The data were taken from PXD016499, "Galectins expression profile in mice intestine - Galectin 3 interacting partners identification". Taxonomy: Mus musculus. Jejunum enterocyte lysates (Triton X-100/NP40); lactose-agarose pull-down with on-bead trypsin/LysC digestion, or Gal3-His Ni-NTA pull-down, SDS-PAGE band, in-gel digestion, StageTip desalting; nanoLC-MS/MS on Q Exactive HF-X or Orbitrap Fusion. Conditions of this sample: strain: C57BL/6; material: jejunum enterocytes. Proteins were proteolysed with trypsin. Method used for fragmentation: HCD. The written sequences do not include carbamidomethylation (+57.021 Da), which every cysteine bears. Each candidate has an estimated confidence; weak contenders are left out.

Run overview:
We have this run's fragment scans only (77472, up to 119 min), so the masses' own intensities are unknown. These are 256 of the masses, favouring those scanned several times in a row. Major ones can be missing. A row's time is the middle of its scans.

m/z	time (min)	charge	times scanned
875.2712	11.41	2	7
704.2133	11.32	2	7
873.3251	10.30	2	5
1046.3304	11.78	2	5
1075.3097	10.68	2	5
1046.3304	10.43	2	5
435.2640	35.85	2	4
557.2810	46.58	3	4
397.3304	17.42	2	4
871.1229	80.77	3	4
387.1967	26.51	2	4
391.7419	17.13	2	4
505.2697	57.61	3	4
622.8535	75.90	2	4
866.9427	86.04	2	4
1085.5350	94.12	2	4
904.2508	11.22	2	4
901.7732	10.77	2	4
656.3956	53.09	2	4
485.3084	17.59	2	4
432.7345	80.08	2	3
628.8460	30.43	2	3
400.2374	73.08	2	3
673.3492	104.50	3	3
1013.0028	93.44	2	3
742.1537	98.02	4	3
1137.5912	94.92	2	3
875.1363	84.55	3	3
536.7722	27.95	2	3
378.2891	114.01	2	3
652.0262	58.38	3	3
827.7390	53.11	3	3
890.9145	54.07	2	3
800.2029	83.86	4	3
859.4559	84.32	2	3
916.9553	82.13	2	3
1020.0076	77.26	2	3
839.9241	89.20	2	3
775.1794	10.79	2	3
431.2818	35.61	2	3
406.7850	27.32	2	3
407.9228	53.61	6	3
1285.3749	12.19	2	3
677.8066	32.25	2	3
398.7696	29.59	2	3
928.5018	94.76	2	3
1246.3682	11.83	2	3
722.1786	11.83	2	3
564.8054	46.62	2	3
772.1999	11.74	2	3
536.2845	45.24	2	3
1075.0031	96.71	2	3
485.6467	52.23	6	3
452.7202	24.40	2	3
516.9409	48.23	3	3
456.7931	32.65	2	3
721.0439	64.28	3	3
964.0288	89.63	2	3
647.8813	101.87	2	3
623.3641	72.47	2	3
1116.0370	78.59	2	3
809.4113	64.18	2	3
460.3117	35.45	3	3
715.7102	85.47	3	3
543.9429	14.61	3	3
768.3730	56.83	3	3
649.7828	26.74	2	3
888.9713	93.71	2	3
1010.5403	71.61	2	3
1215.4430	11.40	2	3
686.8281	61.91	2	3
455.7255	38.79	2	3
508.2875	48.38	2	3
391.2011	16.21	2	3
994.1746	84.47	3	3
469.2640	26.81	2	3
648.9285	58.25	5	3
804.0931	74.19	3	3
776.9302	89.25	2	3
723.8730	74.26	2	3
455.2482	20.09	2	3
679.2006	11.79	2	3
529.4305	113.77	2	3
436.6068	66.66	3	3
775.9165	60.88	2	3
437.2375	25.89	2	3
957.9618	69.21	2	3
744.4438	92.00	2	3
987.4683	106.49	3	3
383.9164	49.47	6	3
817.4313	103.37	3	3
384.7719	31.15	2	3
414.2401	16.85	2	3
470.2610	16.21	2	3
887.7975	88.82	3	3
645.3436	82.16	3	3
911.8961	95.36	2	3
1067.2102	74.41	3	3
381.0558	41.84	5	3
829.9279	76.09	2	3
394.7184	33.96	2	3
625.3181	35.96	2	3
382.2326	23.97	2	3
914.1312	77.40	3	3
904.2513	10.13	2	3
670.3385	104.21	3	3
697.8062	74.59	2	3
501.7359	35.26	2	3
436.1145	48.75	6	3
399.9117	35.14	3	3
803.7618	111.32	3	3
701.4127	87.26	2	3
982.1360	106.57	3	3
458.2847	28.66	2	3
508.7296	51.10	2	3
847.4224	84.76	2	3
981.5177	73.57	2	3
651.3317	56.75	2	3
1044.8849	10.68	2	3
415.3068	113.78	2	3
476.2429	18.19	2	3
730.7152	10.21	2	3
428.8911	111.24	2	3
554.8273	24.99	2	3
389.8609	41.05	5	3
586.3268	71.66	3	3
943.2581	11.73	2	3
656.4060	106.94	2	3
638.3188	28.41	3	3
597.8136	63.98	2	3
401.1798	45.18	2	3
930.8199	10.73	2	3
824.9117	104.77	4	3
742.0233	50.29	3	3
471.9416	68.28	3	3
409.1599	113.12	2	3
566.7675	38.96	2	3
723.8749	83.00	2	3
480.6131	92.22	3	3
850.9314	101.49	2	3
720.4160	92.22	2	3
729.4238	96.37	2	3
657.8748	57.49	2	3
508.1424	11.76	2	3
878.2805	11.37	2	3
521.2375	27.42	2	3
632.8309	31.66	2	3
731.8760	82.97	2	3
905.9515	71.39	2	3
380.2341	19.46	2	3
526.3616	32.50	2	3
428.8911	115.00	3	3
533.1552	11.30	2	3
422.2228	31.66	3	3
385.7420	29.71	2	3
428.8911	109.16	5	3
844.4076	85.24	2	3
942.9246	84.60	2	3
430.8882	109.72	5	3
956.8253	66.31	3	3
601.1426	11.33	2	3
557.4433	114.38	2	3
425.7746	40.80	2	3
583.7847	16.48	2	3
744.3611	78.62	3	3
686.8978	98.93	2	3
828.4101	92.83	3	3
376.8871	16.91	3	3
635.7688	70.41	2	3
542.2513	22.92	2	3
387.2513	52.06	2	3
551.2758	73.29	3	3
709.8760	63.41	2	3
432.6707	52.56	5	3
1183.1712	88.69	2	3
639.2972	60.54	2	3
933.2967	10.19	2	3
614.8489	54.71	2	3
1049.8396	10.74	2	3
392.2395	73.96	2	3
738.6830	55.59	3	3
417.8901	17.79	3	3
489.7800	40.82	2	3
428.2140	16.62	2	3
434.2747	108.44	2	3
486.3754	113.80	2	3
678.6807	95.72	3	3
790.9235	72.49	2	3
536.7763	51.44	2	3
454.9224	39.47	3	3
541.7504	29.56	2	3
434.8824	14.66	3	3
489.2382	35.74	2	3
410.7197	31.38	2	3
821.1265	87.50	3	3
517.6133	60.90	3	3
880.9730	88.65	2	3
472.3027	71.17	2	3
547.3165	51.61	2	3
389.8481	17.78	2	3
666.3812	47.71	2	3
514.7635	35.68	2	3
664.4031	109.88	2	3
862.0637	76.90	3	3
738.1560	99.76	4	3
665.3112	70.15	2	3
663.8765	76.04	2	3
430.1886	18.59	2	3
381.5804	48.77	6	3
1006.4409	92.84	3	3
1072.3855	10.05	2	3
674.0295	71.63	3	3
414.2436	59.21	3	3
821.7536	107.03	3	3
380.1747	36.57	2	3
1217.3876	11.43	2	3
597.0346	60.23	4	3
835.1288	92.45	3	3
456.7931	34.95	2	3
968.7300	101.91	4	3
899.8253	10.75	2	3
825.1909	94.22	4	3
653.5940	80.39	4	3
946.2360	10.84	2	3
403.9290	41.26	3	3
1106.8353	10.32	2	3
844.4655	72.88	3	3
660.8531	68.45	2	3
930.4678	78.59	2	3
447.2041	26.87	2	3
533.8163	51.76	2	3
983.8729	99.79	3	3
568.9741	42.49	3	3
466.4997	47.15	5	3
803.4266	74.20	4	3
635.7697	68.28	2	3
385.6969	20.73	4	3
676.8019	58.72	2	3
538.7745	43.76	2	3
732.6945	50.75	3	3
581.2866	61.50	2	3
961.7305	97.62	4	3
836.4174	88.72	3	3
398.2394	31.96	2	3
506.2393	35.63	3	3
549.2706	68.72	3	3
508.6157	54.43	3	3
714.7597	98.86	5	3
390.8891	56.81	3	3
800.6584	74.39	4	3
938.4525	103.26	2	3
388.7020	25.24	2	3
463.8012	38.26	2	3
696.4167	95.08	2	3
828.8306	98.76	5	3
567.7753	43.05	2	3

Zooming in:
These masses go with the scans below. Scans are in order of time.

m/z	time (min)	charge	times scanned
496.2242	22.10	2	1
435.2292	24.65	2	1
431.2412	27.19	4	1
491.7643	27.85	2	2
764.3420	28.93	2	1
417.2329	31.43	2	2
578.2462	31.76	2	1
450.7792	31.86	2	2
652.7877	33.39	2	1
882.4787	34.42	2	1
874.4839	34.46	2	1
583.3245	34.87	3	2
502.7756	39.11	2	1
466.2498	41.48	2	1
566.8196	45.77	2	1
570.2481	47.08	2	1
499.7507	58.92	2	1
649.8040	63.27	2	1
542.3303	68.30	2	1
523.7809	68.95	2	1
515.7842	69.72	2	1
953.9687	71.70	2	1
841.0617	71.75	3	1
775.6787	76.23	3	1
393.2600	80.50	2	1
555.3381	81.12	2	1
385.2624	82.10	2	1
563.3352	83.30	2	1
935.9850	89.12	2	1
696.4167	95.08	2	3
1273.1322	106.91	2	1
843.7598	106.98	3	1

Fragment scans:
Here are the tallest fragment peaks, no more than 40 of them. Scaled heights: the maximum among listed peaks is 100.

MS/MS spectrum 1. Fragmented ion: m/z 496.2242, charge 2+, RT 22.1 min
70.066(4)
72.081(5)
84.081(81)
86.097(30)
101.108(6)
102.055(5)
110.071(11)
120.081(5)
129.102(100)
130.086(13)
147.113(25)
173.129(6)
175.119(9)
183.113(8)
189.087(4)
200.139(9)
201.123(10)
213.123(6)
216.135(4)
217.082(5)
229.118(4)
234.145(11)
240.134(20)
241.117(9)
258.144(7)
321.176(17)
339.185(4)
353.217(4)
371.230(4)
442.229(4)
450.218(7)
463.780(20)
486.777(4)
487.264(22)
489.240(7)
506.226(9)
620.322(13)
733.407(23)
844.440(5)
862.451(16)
Peak labels:
129.102  y1-H2O
84.081  imm(K-NH3)
86.097  imm(L/I)
147.113  y1
130.086  y1-NH3
201.123  a2
506.226  y4
101.108  imm(K)
229.118  b2
70.066  imm(P)
442.229  y4-CH4SO
Sequence: IDDAAPM(ox)DK
Certainty: 0.90

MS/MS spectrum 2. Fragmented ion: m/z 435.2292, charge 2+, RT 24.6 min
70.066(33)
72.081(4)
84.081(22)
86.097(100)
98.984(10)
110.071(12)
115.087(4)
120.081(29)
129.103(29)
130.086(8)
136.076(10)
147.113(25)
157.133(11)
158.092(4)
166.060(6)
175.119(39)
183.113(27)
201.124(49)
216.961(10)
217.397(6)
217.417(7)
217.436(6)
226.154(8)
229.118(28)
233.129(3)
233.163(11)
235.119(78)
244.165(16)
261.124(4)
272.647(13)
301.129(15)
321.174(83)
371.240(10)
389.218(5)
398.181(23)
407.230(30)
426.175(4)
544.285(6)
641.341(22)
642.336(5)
Peak labels:
86.097  imm(L/I)
321.174  y5²⁺
235.119  int. PH
201.124  a2
70.066  imm(P)
407.230  y3
129.103  y1-H2O
229.118  b2
147.113  y1
398.181  int. PHY
641.341  y5
84.081  imm(K-NH3)
244.165  y2
301.129  int. HY
272.647  y4²⁺
110.071  imm(H)
136.076  imm(Y)
130.086  y1-NH3
226.154  y2-H2O
544.285  y4
389.218  y3-H2O
261.124  int. YP
233.129  int. YP-CO
Sequence: LDPHYPK
Certainty: 0.99

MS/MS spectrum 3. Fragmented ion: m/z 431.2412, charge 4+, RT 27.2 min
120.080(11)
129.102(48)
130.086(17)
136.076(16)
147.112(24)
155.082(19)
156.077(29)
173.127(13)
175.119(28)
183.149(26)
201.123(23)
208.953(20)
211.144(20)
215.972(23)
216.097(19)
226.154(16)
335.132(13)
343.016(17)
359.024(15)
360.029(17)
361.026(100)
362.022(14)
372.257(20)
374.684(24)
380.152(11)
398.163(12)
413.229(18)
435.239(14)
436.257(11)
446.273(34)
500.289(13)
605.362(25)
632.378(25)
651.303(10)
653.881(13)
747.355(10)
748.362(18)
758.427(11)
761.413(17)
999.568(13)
Peak labels:
129.102  y1-H2O
605.362  y10²⁺
147.112  y1
372.257  y3
761.413  y13²⁺
130.086  y1-NH3
435.239  y7-NH3²⁺
653.881  y11²⁺
999.568  y8
500.289  y8²⁺
398.163  b4-H2O
436.257  y11³⁺
758.427  y6
Sequence: EATNPPIIQEEKPKK
Certainty: 0.90

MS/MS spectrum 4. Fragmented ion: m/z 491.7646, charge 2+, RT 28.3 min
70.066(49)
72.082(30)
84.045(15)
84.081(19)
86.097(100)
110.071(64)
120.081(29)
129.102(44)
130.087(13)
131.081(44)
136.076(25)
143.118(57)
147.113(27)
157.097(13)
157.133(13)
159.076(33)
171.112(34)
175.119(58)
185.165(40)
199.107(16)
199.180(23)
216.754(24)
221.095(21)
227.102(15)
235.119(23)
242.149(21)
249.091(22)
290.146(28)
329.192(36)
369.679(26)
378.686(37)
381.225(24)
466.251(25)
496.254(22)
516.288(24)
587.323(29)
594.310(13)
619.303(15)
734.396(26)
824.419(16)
Peak labels:
86.097  imm(L/I)
110.071  imm(H)
175.119  y1
143.118  a2
70.066  imm(P)
329.192  y3
171.112  b2
120.081  imm(F)
466.251  y4
235.119  int. HP
242.149  b3
84.045  imm(Q-NH3)
594.310  y5
Sequence: GLAFQHPGR
Certainty: 0.99

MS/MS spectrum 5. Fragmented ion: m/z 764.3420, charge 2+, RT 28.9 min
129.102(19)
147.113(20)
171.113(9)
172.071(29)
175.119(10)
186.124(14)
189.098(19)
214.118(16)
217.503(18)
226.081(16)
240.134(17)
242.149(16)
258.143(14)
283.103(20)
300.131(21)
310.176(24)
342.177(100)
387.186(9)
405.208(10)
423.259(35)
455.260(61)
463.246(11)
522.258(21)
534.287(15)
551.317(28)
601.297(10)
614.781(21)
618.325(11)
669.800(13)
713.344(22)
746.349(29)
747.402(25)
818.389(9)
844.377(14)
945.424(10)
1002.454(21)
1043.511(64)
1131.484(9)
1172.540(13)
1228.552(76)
Peak labels:
1228.552  y11
172.071  b2
713.344  y6
614.781  y11²⁺
300.131  b3
1002.454  y9
147.113  y1
283.103  b3-NH3
129.102  y1-H2O
258.143  y2-NH3
844.377  y7
669.800  y12-H2O²⁺
463.246  y4
945.424  y8
1131.484  y10
Sequence: GNQPEGTMSYSTQK
Certainty: 0.99

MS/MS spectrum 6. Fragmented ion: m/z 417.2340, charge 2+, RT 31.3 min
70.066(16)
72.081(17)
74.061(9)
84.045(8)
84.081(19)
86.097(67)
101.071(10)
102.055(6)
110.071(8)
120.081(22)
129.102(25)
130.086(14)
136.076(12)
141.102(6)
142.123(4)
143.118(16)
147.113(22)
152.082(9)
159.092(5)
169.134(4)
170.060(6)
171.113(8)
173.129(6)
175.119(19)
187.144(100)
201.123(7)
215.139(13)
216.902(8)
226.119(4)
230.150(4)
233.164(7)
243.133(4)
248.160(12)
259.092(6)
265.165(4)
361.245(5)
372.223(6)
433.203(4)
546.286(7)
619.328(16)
Peak labels:
187.144  a2
86.097  imm(L/I)
129.102  y1-H2O
147.113  y1
84.081  imm(K-NH3)
619.328  y5
130.086  y1-NH3
215.139  b2
248.160  y2
74.061  a1
84.045  imm(E-H2O)
102.055  imm(E)
259.092  int. EE
361.245  y3
230.150  y2-H2O
243.133  int. IE
Sequence: TIEELTK
Certainty: 0.99

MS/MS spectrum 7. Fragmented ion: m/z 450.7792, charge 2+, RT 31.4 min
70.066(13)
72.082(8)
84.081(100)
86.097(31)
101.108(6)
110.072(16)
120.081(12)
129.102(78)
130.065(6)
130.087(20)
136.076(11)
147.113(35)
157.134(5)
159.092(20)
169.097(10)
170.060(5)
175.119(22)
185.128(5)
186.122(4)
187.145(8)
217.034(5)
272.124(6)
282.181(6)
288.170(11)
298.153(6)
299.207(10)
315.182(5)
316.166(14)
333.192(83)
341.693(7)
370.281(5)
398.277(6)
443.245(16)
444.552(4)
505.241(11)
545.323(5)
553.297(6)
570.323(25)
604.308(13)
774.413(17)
Peak labels: none made
Sequence: unknown

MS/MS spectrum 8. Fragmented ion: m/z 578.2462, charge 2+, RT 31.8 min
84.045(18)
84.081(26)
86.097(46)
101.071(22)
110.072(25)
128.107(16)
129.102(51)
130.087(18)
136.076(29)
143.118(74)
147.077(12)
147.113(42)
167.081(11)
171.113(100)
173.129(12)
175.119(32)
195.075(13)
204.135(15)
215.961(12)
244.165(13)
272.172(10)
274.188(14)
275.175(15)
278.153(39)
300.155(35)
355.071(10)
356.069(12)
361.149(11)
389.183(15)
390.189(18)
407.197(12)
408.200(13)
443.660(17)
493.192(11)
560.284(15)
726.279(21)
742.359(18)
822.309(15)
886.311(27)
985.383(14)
Peak labels:
171.113  b2
143.118  a2
129.102  y1-H2O
147.113  y1
886.311  y7
84.081  imm(K-NH3)
726.279  y6
130.087  y1-NH3
84.045  imm(E-H2O)
443.660  y7²⁺
204.135  y2
822.309  y7-CH4SO
985.383  y8
493.192  y8²⁺
Sequence: VAVCDM(ox)MEGK
Certainty: 0.50
Other possibilities: VAVCDMM(ox)EGK (prob. 0.50)

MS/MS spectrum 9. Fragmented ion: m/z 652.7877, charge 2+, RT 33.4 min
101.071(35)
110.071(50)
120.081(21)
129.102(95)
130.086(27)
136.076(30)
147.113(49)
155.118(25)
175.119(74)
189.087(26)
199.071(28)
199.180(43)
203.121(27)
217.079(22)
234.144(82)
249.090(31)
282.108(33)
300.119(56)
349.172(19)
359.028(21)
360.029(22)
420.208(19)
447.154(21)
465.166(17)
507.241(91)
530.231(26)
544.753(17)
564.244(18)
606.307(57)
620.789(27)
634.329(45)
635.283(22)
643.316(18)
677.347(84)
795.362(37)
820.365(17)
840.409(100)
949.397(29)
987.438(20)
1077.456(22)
Peak labels:
840.409  y8
129.102  y1-H2O
507.241  y5
677.347  y7
234.144  y2
606.307  y6
300.119  b3-H2O
147.113  y1
249.090  int. TM(ox)
136.076  imm(Y)
199.071  b2-H2O
620.789  p-CH4SO²⁺
130.086  y1-NH3
189.087  a2
217.079  b2
447.154  b4-H2O
987.438  y9
349.172  y3
420.208  y4
544.753  y10²⁺
465.166  b4
Sequence: DTTM(ox)YAVSADSK
Certainty: 0.99

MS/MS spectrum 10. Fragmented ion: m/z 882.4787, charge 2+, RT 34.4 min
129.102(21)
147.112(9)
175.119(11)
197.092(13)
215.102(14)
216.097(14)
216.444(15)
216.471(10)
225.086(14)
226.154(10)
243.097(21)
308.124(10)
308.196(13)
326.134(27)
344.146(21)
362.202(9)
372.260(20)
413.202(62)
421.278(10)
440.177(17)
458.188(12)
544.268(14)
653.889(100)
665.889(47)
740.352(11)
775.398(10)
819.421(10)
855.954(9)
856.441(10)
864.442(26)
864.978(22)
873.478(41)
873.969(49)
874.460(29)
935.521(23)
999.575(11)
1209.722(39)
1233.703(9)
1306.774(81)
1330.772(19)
Relative to scan 3, this peptide measures about 42.01 Da heavier. Recurring here: scan 3's y1, y3, y8 and y11²⁺.
Peak labels:
653.889  y11²⁺
1306.774  y11
873.969  p-NH3²⁺
873.478  p-H2O²⁺
1209.722  y10
326.134  b3-H2O
243.097  b2
129.102  y1-H2O
344.146  b3
372.260  y3
440.177  b4-H2O
225.086  b2-H2O
215.102  a2
216.097  int. TN
308.196  int. PPI
458.188  b4
999.575  y8
226.154  int. KP
421.278  int. PPII
147.112  y1
Sequence: (ac)-EATNPPIIQEEKPKK
Certainty: 0.65

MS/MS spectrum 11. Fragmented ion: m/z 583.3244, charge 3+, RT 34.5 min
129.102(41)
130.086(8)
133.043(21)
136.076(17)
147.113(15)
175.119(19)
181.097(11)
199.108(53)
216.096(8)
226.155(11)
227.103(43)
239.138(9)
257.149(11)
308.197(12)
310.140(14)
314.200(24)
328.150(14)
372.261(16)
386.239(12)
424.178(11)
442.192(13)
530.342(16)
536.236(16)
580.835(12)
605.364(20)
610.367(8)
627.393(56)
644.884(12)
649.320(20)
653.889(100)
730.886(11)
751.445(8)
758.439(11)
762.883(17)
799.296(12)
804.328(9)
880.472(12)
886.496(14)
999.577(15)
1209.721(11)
Relative to scan 3, this peptide measures about 26.02 Da heavier. The peaks in common include that scan's y1, y3, y6, y8, y10²⁺ and y11²⁺.
Peak labels:
653.889  y11²⁺
199.108  a2
227.103  b2
129.102  y1-H2O
605.364  y10²⁺
372.261  y3
999.577  y8
147.113  y1
310.140  b3-H2O
328.150  b3
886.496  y7
442.192  b4
644.884  y11-H2O²⁺
308.197  int. PPI
1209.721  y10
424.178  b4-H2O
758.439  y6
226.155  int. KP
216.096  int. TN
130.086  y1-NH3
Sequence: (+26)-EATNPPIIQEEKPKK
Certainty: 0.85

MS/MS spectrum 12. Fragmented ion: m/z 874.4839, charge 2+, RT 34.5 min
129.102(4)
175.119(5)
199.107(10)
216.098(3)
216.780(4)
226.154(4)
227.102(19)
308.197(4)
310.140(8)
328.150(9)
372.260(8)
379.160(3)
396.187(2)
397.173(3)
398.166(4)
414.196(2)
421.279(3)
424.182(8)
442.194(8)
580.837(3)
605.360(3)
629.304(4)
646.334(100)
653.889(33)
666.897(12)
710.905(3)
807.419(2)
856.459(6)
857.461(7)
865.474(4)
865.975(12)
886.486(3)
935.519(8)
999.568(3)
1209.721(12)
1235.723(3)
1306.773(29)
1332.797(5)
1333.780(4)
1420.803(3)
Same neutral mass as scan 11, at another charge and at about the same time. Recurring here: scan 11's b3, b4, y3, y7, y8, y10, y10²⁺ and y11²⁺.
Peak labels:
653.889  y11²⁺
1306.773  y11
227.102  b2
1209.721  y10
865.975  p-NH3²⁺
199.107  a2
328.150  b3
424.182  b4-H2O
372.260  y3
442.194  b4
310.140  b3-H2O
129.102  y1-H2O
308.197  int. PPI
226.154  int. KP
865.474  p-H2O²⁺
710.905  y12²⁺
999.568  y8
421.279  int. PPII
216.098  int. TN
605.360  y10²⁺
1420.803  y12
886.486  y7
414.196  a4
Sequence: (+26)-EATNPPIIQEEKPKK
Certainty: 0.85

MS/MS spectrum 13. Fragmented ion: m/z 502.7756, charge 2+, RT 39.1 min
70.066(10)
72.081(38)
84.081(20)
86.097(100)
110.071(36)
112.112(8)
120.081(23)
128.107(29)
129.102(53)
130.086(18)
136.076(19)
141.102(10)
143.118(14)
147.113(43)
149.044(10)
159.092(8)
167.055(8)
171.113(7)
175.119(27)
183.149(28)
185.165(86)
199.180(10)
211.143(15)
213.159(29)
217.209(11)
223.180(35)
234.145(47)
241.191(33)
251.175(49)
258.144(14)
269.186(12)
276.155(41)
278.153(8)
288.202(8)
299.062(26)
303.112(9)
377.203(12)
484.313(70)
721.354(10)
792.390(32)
Peak labels:
86.097  imm(L/I)
185.165  a2
129.102  y1-H2O
147.113  y1
276.155  y2
72.081  imm(V)
792.390  y7
213.159  b2
84.081  imm(K-NH3)
130.086  y1-NH3
258.144  y2-H2O
377.203  y3
721.354  y6
303.112  int. AAC
Sequence: VLAACLTEK
Certainty: 0.99

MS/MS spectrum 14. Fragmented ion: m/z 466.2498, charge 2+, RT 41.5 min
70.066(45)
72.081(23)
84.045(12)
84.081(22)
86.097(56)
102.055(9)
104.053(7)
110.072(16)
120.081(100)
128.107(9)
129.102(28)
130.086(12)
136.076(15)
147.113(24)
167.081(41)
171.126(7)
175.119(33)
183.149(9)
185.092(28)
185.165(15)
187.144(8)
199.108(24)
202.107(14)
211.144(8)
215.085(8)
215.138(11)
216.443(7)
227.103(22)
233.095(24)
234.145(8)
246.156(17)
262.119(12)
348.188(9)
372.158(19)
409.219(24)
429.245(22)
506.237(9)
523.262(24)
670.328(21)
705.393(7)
Peak labels:
86.097  imm(L/I)
70.066  imm(P)
129.102  y1-H2O
199.108  a2
147.113  y1
227.103  b2
84.081  imm(K-NH3)
84.045  imm(E-H2O)
130.086  y1-NH3
102.055  imm(E)
348.188  y3
234.145  y2
104.053  imm(M)
705.393  y6
Sequence: PEIMLNSK
Certainty: 0.60

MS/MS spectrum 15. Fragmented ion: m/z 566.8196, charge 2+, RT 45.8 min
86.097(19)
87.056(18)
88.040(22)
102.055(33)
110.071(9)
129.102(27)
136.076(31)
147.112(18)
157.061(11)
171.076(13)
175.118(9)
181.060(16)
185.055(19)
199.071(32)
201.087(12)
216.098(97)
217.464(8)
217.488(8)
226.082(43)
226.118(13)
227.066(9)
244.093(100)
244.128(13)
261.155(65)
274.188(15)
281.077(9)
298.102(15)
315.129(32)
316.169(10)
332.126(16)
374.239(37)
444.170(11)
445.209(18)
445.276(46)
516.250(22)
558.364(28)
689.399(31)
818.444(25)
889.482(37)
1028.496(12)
Peak labels: none made
Sequence: no confident match
Some peaks fit a peptide that may have been co-isolated: NEAEMLAINK (2+, m/z 566.79): y1 147.112, b2 244.093, y2 261.155, b3 315.129, y3 374.239, b4 444.170, y4 445.276, y5 558.364, y6 689.399, y7 818.444, y8 889.482

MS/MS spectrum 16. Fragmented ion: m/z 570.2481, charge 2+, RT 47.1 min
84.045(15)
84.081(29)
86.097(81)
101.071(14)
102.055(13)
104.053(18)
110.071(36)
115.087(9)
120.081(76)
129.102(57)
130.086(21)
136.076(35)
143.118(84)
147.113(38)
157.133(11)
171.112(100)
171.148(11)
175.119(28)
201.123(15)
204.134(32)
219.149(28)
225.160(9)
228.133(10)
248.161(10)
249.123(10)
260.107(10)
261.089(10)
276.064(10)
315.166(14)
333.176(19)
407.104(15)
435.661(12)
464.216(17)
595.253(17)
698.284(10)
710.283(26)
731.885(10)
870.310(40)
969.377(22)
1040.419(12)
Peak labels:
171.112  b2
143.118  a2
129.102  y1-H2O
870.310  y7
147.113  y1
204.134  y2
84.081  imm(K-NH3)
710.283  y6
969.377  y8
130.086  y1-NH3
333.176  y3
104.053  imm(M)
464.216  y4
595.253  y5
84.045  imm(E-H2O)
407.104  int. CDM
315.166  y3-H2O
102.055  imm(E)
435.661  y7²⁺
1040.419  y9
261.089  int. ME
260.107  int. VC
276.064  int. CD
Sequence: VAVCDMMEGK
Certainty: 0.99

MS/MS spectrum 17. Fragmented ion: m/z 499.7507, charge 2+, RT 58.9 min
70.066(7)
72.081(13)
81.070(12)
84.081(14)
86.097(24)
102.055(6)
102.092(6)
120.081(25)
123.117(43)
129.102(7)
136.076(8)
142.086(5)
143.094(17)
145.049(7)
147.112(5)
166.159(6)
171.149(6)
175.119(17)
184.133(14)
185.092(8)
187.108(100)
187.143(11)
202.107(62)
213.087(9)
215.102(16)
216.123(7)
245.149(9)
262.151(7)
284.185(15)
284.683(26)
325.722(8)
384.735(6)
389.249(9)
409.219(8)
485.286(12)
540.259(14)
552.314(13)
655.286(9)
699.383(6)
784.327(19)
Peak labels:
120.081  imm(F)
86.097  imm(L/I)
175.119  y1
552.314  y4
213.087  b2
389.249  y3
185.092  a2
136.076  imm(Y)
699.383  y5
102.055  imm(E)
Sequence: (+26)-EGSFYTLR
Certainty: 0.65

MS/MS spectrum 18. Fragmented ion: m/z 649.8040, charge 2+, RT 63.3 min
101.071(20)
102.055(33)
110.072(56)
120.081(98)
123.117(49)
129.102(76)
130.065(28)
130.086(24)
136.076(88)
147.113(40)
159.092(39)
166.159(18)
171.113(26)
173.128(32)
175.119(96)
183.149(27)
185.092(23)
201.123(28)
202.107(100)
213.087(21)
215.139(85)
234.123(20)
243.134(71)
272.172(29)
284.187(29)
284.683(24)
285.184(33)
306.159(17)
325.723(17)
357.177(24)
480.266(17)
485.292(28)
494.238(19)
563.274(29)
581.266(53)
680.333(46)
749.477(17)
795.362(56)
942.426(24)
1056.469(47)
Peak labels:
120.081  imm(F)
175.119  y1
215.139  a2
243.134  b2
795.362  y7
581.266  y5
1056.469  y9
680.333  y6
102.055  imm(E)
357.177  b3
942.426  y8
494.238  y4
Sequence: IENFDVSFGDR
Certainty: 0.99

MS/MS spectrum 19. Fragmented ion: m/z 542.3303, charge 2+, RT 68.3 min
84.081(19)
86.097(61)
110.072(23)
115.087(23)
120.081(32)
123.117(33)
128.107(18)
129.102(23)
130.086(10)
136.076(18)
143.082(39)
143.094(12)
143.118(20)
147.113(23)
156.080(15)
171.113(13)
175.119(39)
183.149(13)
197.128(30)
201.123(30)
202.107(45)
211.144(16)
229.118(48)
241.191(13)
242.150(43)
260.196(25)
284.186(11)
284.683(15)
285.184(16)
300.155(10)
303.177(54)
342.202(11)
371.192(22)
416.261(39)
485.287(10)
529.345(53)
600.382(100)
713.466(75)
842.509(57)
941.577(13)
Peak labels:
600.382  y6
713.466  y7
86.097  imm(L/I)
842.509  y8
303.177  y3
529.345  y5
229.118  int. VE
242.150  b3
416.261  y4
143.082  b2
175.119  y1
201.123  int. VE-CO
115.087  a2
371.192  b4
143.118  int. AV-CO
171.113  int. AV
941.577  y9
342.202  int. VEL
300.155  int. AVE
Sequence: AAVELALLGAR
Certainty: 0.99

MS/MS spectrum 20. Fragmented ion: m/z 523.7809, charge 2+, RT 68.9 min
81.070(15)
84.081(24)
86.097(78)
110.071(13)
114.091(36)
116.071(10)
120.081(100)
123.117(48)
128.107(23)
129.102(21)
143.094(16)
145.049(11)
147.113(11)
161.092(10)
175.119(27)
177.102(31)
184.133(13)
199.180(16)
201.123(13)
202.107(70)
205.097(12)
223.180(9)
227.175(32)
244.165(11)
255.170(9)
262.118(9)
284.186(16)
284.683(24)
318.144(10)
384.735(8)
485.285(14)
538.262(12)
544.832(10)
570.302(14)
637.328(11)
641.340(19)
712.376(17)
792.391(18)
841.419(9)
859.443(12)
Peak labels: none made
Sequence: unassigned

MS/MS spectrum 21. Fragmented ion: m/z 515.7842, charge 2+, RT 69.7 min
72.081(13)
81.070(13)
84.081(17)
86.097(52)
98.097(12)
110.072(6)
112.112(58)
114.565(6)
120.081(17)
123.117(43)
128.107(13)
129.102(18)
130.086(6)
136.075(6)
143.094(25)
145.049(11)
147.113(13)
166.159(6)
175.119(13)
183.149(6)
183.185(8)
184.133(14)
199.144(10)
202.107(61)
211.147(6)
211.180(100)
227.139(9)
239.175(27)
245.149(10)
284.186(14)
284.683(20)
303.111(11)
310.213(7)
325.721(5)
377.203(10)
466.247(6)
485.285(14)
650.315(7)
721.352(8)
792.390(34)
Relative to scan 13, this peptide measures about 26.02 Da heavier. The peaks in common include scan 13's y1, y3, y6 and y7. Moved by the same mass: scan 13's b2 to 239.175.
Peak labels:
211.180  a2
86.097  imm(L/I)
792.390  y7
239.175  b2
129.102  y1-H2O
84.081  imm(K-NH3)
72.081  imm(V)
147.113  y1
98.097  a1
303.111  int. AAC
377.203  y3
721.352  y6
310.213  b3
650.315  y5
130.086  y1-NH3
Sequence: (+26)-VLAACLTEK
Certainty: 0.80

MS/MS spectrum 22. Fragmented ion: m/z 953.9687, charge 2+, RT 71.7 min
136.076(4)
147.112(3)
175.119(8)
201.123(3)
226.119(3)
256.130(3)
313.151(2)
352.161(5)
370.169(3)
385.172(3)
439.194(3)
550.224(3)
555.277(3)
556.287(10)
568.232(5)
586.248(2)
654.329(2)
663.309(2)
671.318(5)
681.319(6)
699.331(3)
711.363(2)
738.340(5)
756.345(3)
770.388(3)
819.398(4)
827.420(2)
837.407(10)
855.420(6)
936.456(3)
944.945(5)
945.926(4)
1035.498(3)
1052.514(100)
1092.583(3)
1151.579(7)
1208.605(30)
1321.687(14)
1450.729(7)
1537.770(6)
Peak labels:
1052.514  y9
1208.605  y11
1321.687  y12
556.287  y4
837.407  b10-H2O
175.119  y1
1151.579  y10
1450.729  y13
1537.770  y14
855.420  b10
681.319  b8-H2O
568.232  b7-H2O
671.318  y5
352.161  b5-H2O
738.340  b9-H2O
136.076  imm(Y)
1035.498  y9-NH3
699.331  b8
439.194  b6-H2O
756.345  b9
370.169  b5
770.388  y6
256.130  int. PAS
385.172  int. PASE
226.119  int. GPA
555.277  int. PASELG
586.248  b7
827.420  a10
313.151  int. SGPA
Sequence: GSGPASELGVPGQVDFYAR
Certainty: 0.99

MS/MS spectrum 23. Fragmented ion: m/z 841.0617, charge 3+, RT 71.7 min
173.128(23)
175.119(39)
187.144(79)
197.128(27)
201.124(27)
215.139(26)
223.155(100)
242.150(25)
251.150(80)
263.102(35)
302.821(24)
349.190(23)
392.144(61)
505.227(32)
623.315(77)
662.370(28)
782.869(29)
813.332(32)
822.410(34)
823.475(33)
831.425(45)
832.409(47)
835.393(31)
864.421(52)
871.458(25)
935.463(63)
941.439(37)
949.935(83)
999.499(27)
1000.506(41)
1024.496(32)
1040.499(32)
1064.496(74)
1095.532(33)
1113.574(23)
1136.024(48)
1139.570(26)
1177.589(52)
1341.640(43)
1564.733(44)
Peak labels:
223.155  a2
949.935  y17²⁺
251.150  b2
623.315  b6
1136.024  y21²⁺
1341.640  y12
941.439  y8
813.332  y7
1040.499  y9
835.393  p-NH3³⁺
201.124  y2-NH3
1139.570  y10
349.190  y3
Sequence: HIGSIDPNCSVSDVVKDAYDMAK
Certainty: 0.90
Probably co-isolated: FDEILEASDGIM(ox)VAR (2+, m/z 841.41): y1 175.119, b2 263.102, b3 392.144, b4 505.227, y6 662.370, y8 864.421, y9 935.463, y11 1177.589

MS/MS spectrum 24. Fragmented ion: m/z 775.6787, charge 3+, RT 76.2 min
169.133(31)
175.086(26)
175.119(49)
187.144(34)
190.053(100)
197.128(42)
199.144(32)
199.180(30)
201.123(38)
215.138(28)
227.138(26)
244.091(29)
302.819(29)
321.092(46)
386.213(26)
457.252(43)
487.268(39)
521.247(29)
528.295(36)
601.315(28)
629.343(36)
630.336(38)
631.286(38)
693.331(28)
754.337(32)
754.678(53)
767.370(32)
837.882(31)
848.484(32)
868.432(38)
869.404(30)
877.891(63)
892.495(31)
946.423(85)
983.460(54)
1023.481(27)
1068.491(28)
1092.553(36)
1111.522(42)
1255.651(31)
Peak labels:
190.053  b1
946.423  y16²⁺
877.891  y15²⁺
983.460  y8
321.092  b2
1111.522  y9
487.268  y4
868.432  y7
631.286  y16³⁺
1068.491  y18²⁺
Sequence: (ac)-M(ox)MIHGFQSSHQDFSFGPWK
Certainty: 0.90

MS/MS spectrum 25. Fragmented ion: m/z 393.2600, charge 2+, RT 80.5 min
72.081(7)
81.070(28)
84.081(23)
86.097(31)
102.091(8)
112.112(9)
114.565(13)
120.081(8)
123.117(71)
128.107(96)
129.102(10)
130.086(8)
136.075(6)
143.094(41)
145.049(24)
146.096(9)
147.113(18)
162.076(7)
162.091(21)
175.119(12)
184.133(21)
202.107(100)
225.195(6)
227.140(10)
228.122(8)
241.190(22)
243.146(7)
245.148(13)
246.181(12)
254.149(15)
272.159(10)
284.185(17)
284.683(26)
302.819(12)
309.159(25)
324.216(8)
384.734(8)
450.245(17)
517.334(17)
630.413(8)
Peak labels:
128.107  a1
86.097  imm(L/I)
84.081  imm(K-NH3)
241.190  a2
147.113  y1
517.334  y5
254.149  int. LAS-H2O
246.181  y2
129.102  y1-H2O
272.159  int. LAS
630.413  y6
130.086  y1-NH3
72.081  imm(V)
Sequence: (ac)-LLASLVK
Certainty: 0.75

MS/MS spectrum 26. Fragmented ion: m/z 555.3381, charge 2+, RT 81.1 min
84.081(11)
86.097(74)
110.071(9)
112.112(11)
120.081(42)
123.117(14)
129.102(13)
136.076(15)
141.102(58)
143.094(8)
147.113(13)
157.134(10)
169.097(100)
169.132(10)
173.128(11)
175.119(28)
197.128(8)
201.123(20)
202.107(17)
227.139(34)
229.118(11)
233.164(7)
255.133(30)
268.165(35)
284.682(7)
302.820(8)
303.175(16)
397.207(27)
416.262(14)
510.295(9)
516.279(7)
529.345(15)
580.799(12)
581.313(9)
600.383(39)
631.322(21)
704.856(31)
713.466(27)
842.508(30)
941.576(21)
Against scan 19, the neutral mass is about 26.02 Da heavier. Shared peaks include that scan's y1, y3, y4, y5, y6, y7, y8 and y9. Shifted by that mass: that scan's b2 to 169.097, b3 to 268.165, b4 to 397.207.
Peak labels:
169.097  b2
86.097  imm(L/I)
141.102  a2
600.383  y6
268.165  b3
842.508  y8
175.119  y1
713.466  y7
397.207  b4
941.576  y9
201.123  int. VE-CO
303.175  y3
529.345  y5
416.262  y4
229.118  int. VE
510.295  b5
Sequence: (+26)-AAVELALLGAR
Certainty: 0.85

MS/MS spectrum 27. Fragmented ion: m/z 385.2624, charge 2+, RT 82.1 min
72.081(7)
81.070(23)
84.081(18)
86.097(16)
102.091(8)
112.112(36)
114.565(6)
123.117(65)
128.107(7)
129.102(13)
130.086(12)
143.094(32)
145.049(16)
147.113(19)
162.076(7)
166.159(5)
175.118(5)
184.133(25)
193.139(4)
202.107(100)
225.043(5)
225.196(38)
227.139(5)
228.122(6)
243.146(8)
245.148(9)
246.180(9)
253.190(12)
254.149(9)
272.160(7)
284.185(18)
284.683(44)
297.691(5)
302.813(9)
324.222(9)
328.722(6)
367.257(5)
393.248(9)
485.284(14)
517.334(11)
Peak labels:
225.196  a2
112.112  a1
147.113  y1
84.081  imm(K-NH3)
86.097  imm(L/I)
129.102  y1-H2O
130.086  y1-NH3
253.190  b2
517.334  y5
393.248  b4-H2O
324.222  b3
246.180  y2
254.149  int. LAS-H2O
72.081  imm(V)
272.160  int. LAS
Sequence: (+26)-LLASLVK
Certainty: 0.90

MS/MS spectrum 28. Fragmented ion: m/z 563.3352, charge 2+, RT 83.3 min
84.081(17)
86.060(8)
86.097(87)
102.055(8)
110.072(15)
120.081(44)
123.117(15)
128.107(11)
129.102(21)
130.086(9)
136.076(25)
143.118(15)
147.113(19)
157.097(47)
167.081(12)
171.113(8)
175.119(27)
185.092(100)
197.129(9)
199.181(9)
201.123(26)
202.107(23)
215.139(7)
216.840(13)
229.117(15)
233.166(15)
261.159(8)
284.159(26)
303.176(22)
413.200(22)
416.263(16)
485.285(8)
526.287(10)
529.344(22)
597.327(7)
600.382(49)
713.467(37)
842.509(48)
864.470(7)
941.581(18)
Compared with scan 19, the neutral mass is about 42.01 Da heavier. Shared peaks include scan 19's y1, y3, y4, y5, y6, y7, y8 and y9. Moved by the same mass: that scan's b2 to 185.092, b3 to 284.159, b4 to 413.200.
Peak labels:
185.092  b2
86.097  imm(L/I)
600.382  y6
842.509  y8
157.097  a2
713.467  y7
175.119  y1
284.159  b3
201.123  int. VE-CO
413.200  b4
303.176  y3
529.344  y5
941.581  y9
416.263  y4
143.118  int. AV-CO
229.117  int. VE
167.081  b2-H2O
526.287  b5
102.055  imm(E)
171.113  int. AV
86.060  a1
597.327  b6
Sequence: (ac)-AAVELALLGAR
Certainty: 0.85

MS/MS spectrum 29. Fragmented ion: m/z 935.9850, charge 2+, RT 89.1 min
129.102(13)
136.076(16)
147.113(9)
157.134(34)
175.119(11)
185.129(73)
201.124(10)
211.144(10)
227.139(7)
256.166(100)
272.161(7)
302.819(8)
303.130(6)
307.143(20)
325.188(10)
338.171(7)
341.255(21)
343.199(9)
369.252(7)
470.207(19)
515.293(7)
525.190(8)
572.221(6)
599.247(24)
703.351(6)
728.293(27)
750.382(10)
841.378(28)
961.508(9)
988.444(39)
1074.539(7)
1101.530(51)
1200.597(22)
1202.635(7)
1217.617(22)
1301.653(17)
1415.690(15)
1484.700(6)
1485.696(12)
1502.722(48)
Peak labels:
256.166  b3
185.129  b2
1101.530  y8
1502.722  y12
988.444  y7
157.134  a2
841.378  y6
728.293  y5
599.247  y4
1200.597  y9
341.255  a4
307.143  y2
470.207  y3
1301.653  y10
136.076  imm(Y)
1415.690  y11
129.102  y1-H2O
1485.696  y12-NH3
201.124  int. IS
147.113  y1
343.199  int. AAIS
369.252  b4
272.161  int. AIS
1484.700  y12-H2O
303.130  int. SNT
Sequence: LAAISNTVLFLEEYCK
Certainty: 0.99

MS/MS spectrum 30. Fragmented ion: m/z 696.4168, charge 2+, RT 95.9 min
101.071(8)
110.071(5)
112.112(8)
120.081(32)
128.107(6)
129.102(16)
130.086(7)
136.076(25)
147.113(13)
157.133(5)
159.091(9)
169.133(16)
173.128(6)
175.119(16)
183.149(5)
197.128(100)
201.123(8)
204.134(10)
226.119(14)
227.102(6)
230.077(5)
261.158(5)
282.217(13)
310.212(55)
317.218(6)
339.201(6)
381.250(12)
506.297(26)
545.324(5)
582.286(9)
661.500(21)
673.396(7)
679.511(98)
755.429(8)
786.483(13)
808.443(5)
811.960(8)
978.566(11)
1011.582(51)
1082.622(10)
Peak labels:
197.128  b2
310.212  b3
1011.582  y9
506.297  y9²⁺
169.133  a2
129.102  y1-H2O
226.119  int. PQ
147.113  y1
282.217  a3
381.250  b4
204.134  y2
1082.622  y10
582.286  int. PQIQD
101.071  imm(Q)
112.112  a1
130.086  y1-NH3
339.201  int. PQI
317.218  y3
545.324  y5
Sequence: (+26)-LGIAPQIQDLLGK
Certainty: 0.85

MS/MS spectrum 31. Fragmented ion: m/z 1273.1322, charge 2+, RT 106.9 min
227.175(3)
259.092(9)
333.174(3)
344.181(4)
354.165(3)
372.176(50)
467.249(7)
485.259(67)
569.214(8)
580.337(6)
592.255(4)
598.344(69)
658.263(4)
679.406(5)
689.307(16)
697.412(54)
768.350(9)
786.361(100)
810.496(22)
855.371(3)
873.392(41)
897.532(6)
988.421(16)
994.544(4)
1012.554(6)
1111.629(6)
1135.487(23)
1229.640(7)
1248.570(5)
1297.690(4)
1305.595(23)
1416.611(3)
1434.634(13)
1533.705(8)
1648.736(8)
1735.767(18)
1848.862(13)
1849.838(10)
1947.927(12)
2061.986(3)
Peak labels:
786.361  y8
598.344  b5
485.259  b4
697.412  b6
372.176  b3
873.392  y9
1305.595  y13
1135.487  y11
810.496  b7
1735.767  y17
689.307  y7
988.421  y10
1434.634  y14
1848.862  y18
1947.927  y19
768.350  y8-H2O
259.092  b2
1533.705  y15
1648.736  y16
467.249  b4-H2O
580.337  b5-H2O
897.532  b8
1111.629  b10
1012.554  b9
1248.570  y12
679.406  b6-H2O
592.255  y6
994.544  b9-H2O
344.181  a3
1297.690  b12
227.175  int. LL
354.165  b3-H2O
333.174  y3
Sequence: (ac)-TDLLIVLSDVEGLFDSPPGSDDAK
Certainty: 0.90

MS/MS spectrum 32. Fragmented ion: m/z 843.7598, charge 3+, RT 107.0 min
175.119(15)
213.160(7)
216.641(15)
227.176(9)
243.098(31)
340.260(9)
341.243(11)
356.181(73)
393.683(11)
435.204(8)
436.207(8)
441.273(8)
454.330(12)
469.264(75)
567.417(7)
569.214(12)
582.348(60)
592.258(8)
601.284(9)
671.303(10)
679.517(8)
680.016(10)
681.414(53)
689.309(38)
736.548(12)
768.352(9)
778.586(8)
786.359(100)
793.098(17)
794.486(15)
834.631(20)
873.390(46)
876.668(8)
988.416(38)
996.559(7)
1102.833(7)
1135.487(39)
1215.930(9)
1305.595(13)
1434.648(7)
Compared with scan 31, this peptide measures about 15.99 Da lighter. Shared peaks include that scan's y6, y7, y8, y9, y10, y11, y13 and y14. Moved by the same mass: scan 31's b2 to 243.098, b3 to 356.181, b4 to 469.264, b5 to 582.348, b6 to 681.414.
Peak labels:
786.359  y8
469.264  b4
356.181  b3
582.348  b5
681.414  b6
873.390  y9
1135.487  y11
689.309  y7
988.416  y10
243.098  b2
1305.595  y13
393.683  y8²⁺
671.303  y7-H2O
768.352  y8-H2O
340.260  int. LLI
227.176  int. LL
592.258  y6
441.273  a4
996.559  b9
213.160  int. IV
1434.648  y14
Sequence: (+26)-TDLLIVLSDVEGLFDSPPGSDDAK
Certainty: 0.90

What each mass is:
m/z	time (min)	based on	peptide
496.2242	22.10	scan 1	IDDAAPM(ox)DK
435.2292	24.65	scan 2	LDPHYPK
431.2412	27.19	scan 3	EATNPPIIQEEKPKK
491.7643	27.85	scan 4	GLAFQHPGR
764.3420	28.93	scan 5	GNQPEGTMSYSTQK
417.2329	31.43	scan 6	TIEELTK
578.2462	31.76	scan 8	VAVCDM(ox)MEGK (site uncertain)
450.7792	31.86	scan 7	no label
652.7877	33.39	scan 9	DTTM(ox)YAVSADSK
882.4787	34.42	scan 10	(ac)-EATNPPIIQEEKPKK (uncertain)
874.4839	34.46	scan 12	(+26)-EATNPPIIQEEKPKK
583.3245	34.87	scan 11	(+26)-EATNPPIIQEEKPKK
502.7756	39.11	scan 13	VLAACLTEK
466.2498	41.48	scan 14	PEIMLNSK (uncertain)
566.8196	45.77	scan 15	no label
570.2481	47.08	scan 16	VAVCDMMEGK
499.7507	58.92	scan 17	(+26)-EGSFYTLR (uncertain)
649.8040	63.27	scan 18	IENFDVSFGDR
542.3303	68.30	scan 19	AAVELALLGAR
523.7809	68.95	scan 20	no label
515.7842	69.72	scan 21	(+26)-VLAACLTEK (uncertain)
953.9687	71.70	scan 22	GSGPASELGVPGQVDFYAR
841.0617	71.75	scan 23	HIGSIDPNCSVSDVVKDAYDMAK
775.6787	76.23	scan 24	(ac)-M(ox)MIHGFQSSHQDFSFGPWK
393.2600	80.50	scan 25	(ac)-LLASLVK (uncertain)
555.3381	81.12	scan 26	(+26)-AAVELALLGAR
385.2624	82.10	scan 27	(+26)-LLASLVK
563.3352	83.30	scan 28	(ac)-AAVELALLGAR
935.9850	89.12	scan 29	LAAISNTVLFLEEYCK
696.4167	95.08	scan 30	(+26)-LGIAPQIQDLLGK
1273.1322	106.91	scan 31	(ac)-TDLLIVLSDVEGLFDSPPGSDDAK
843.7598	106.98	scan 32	(+26)-TDLLIVLSDVEGLFDSPPGSDDAK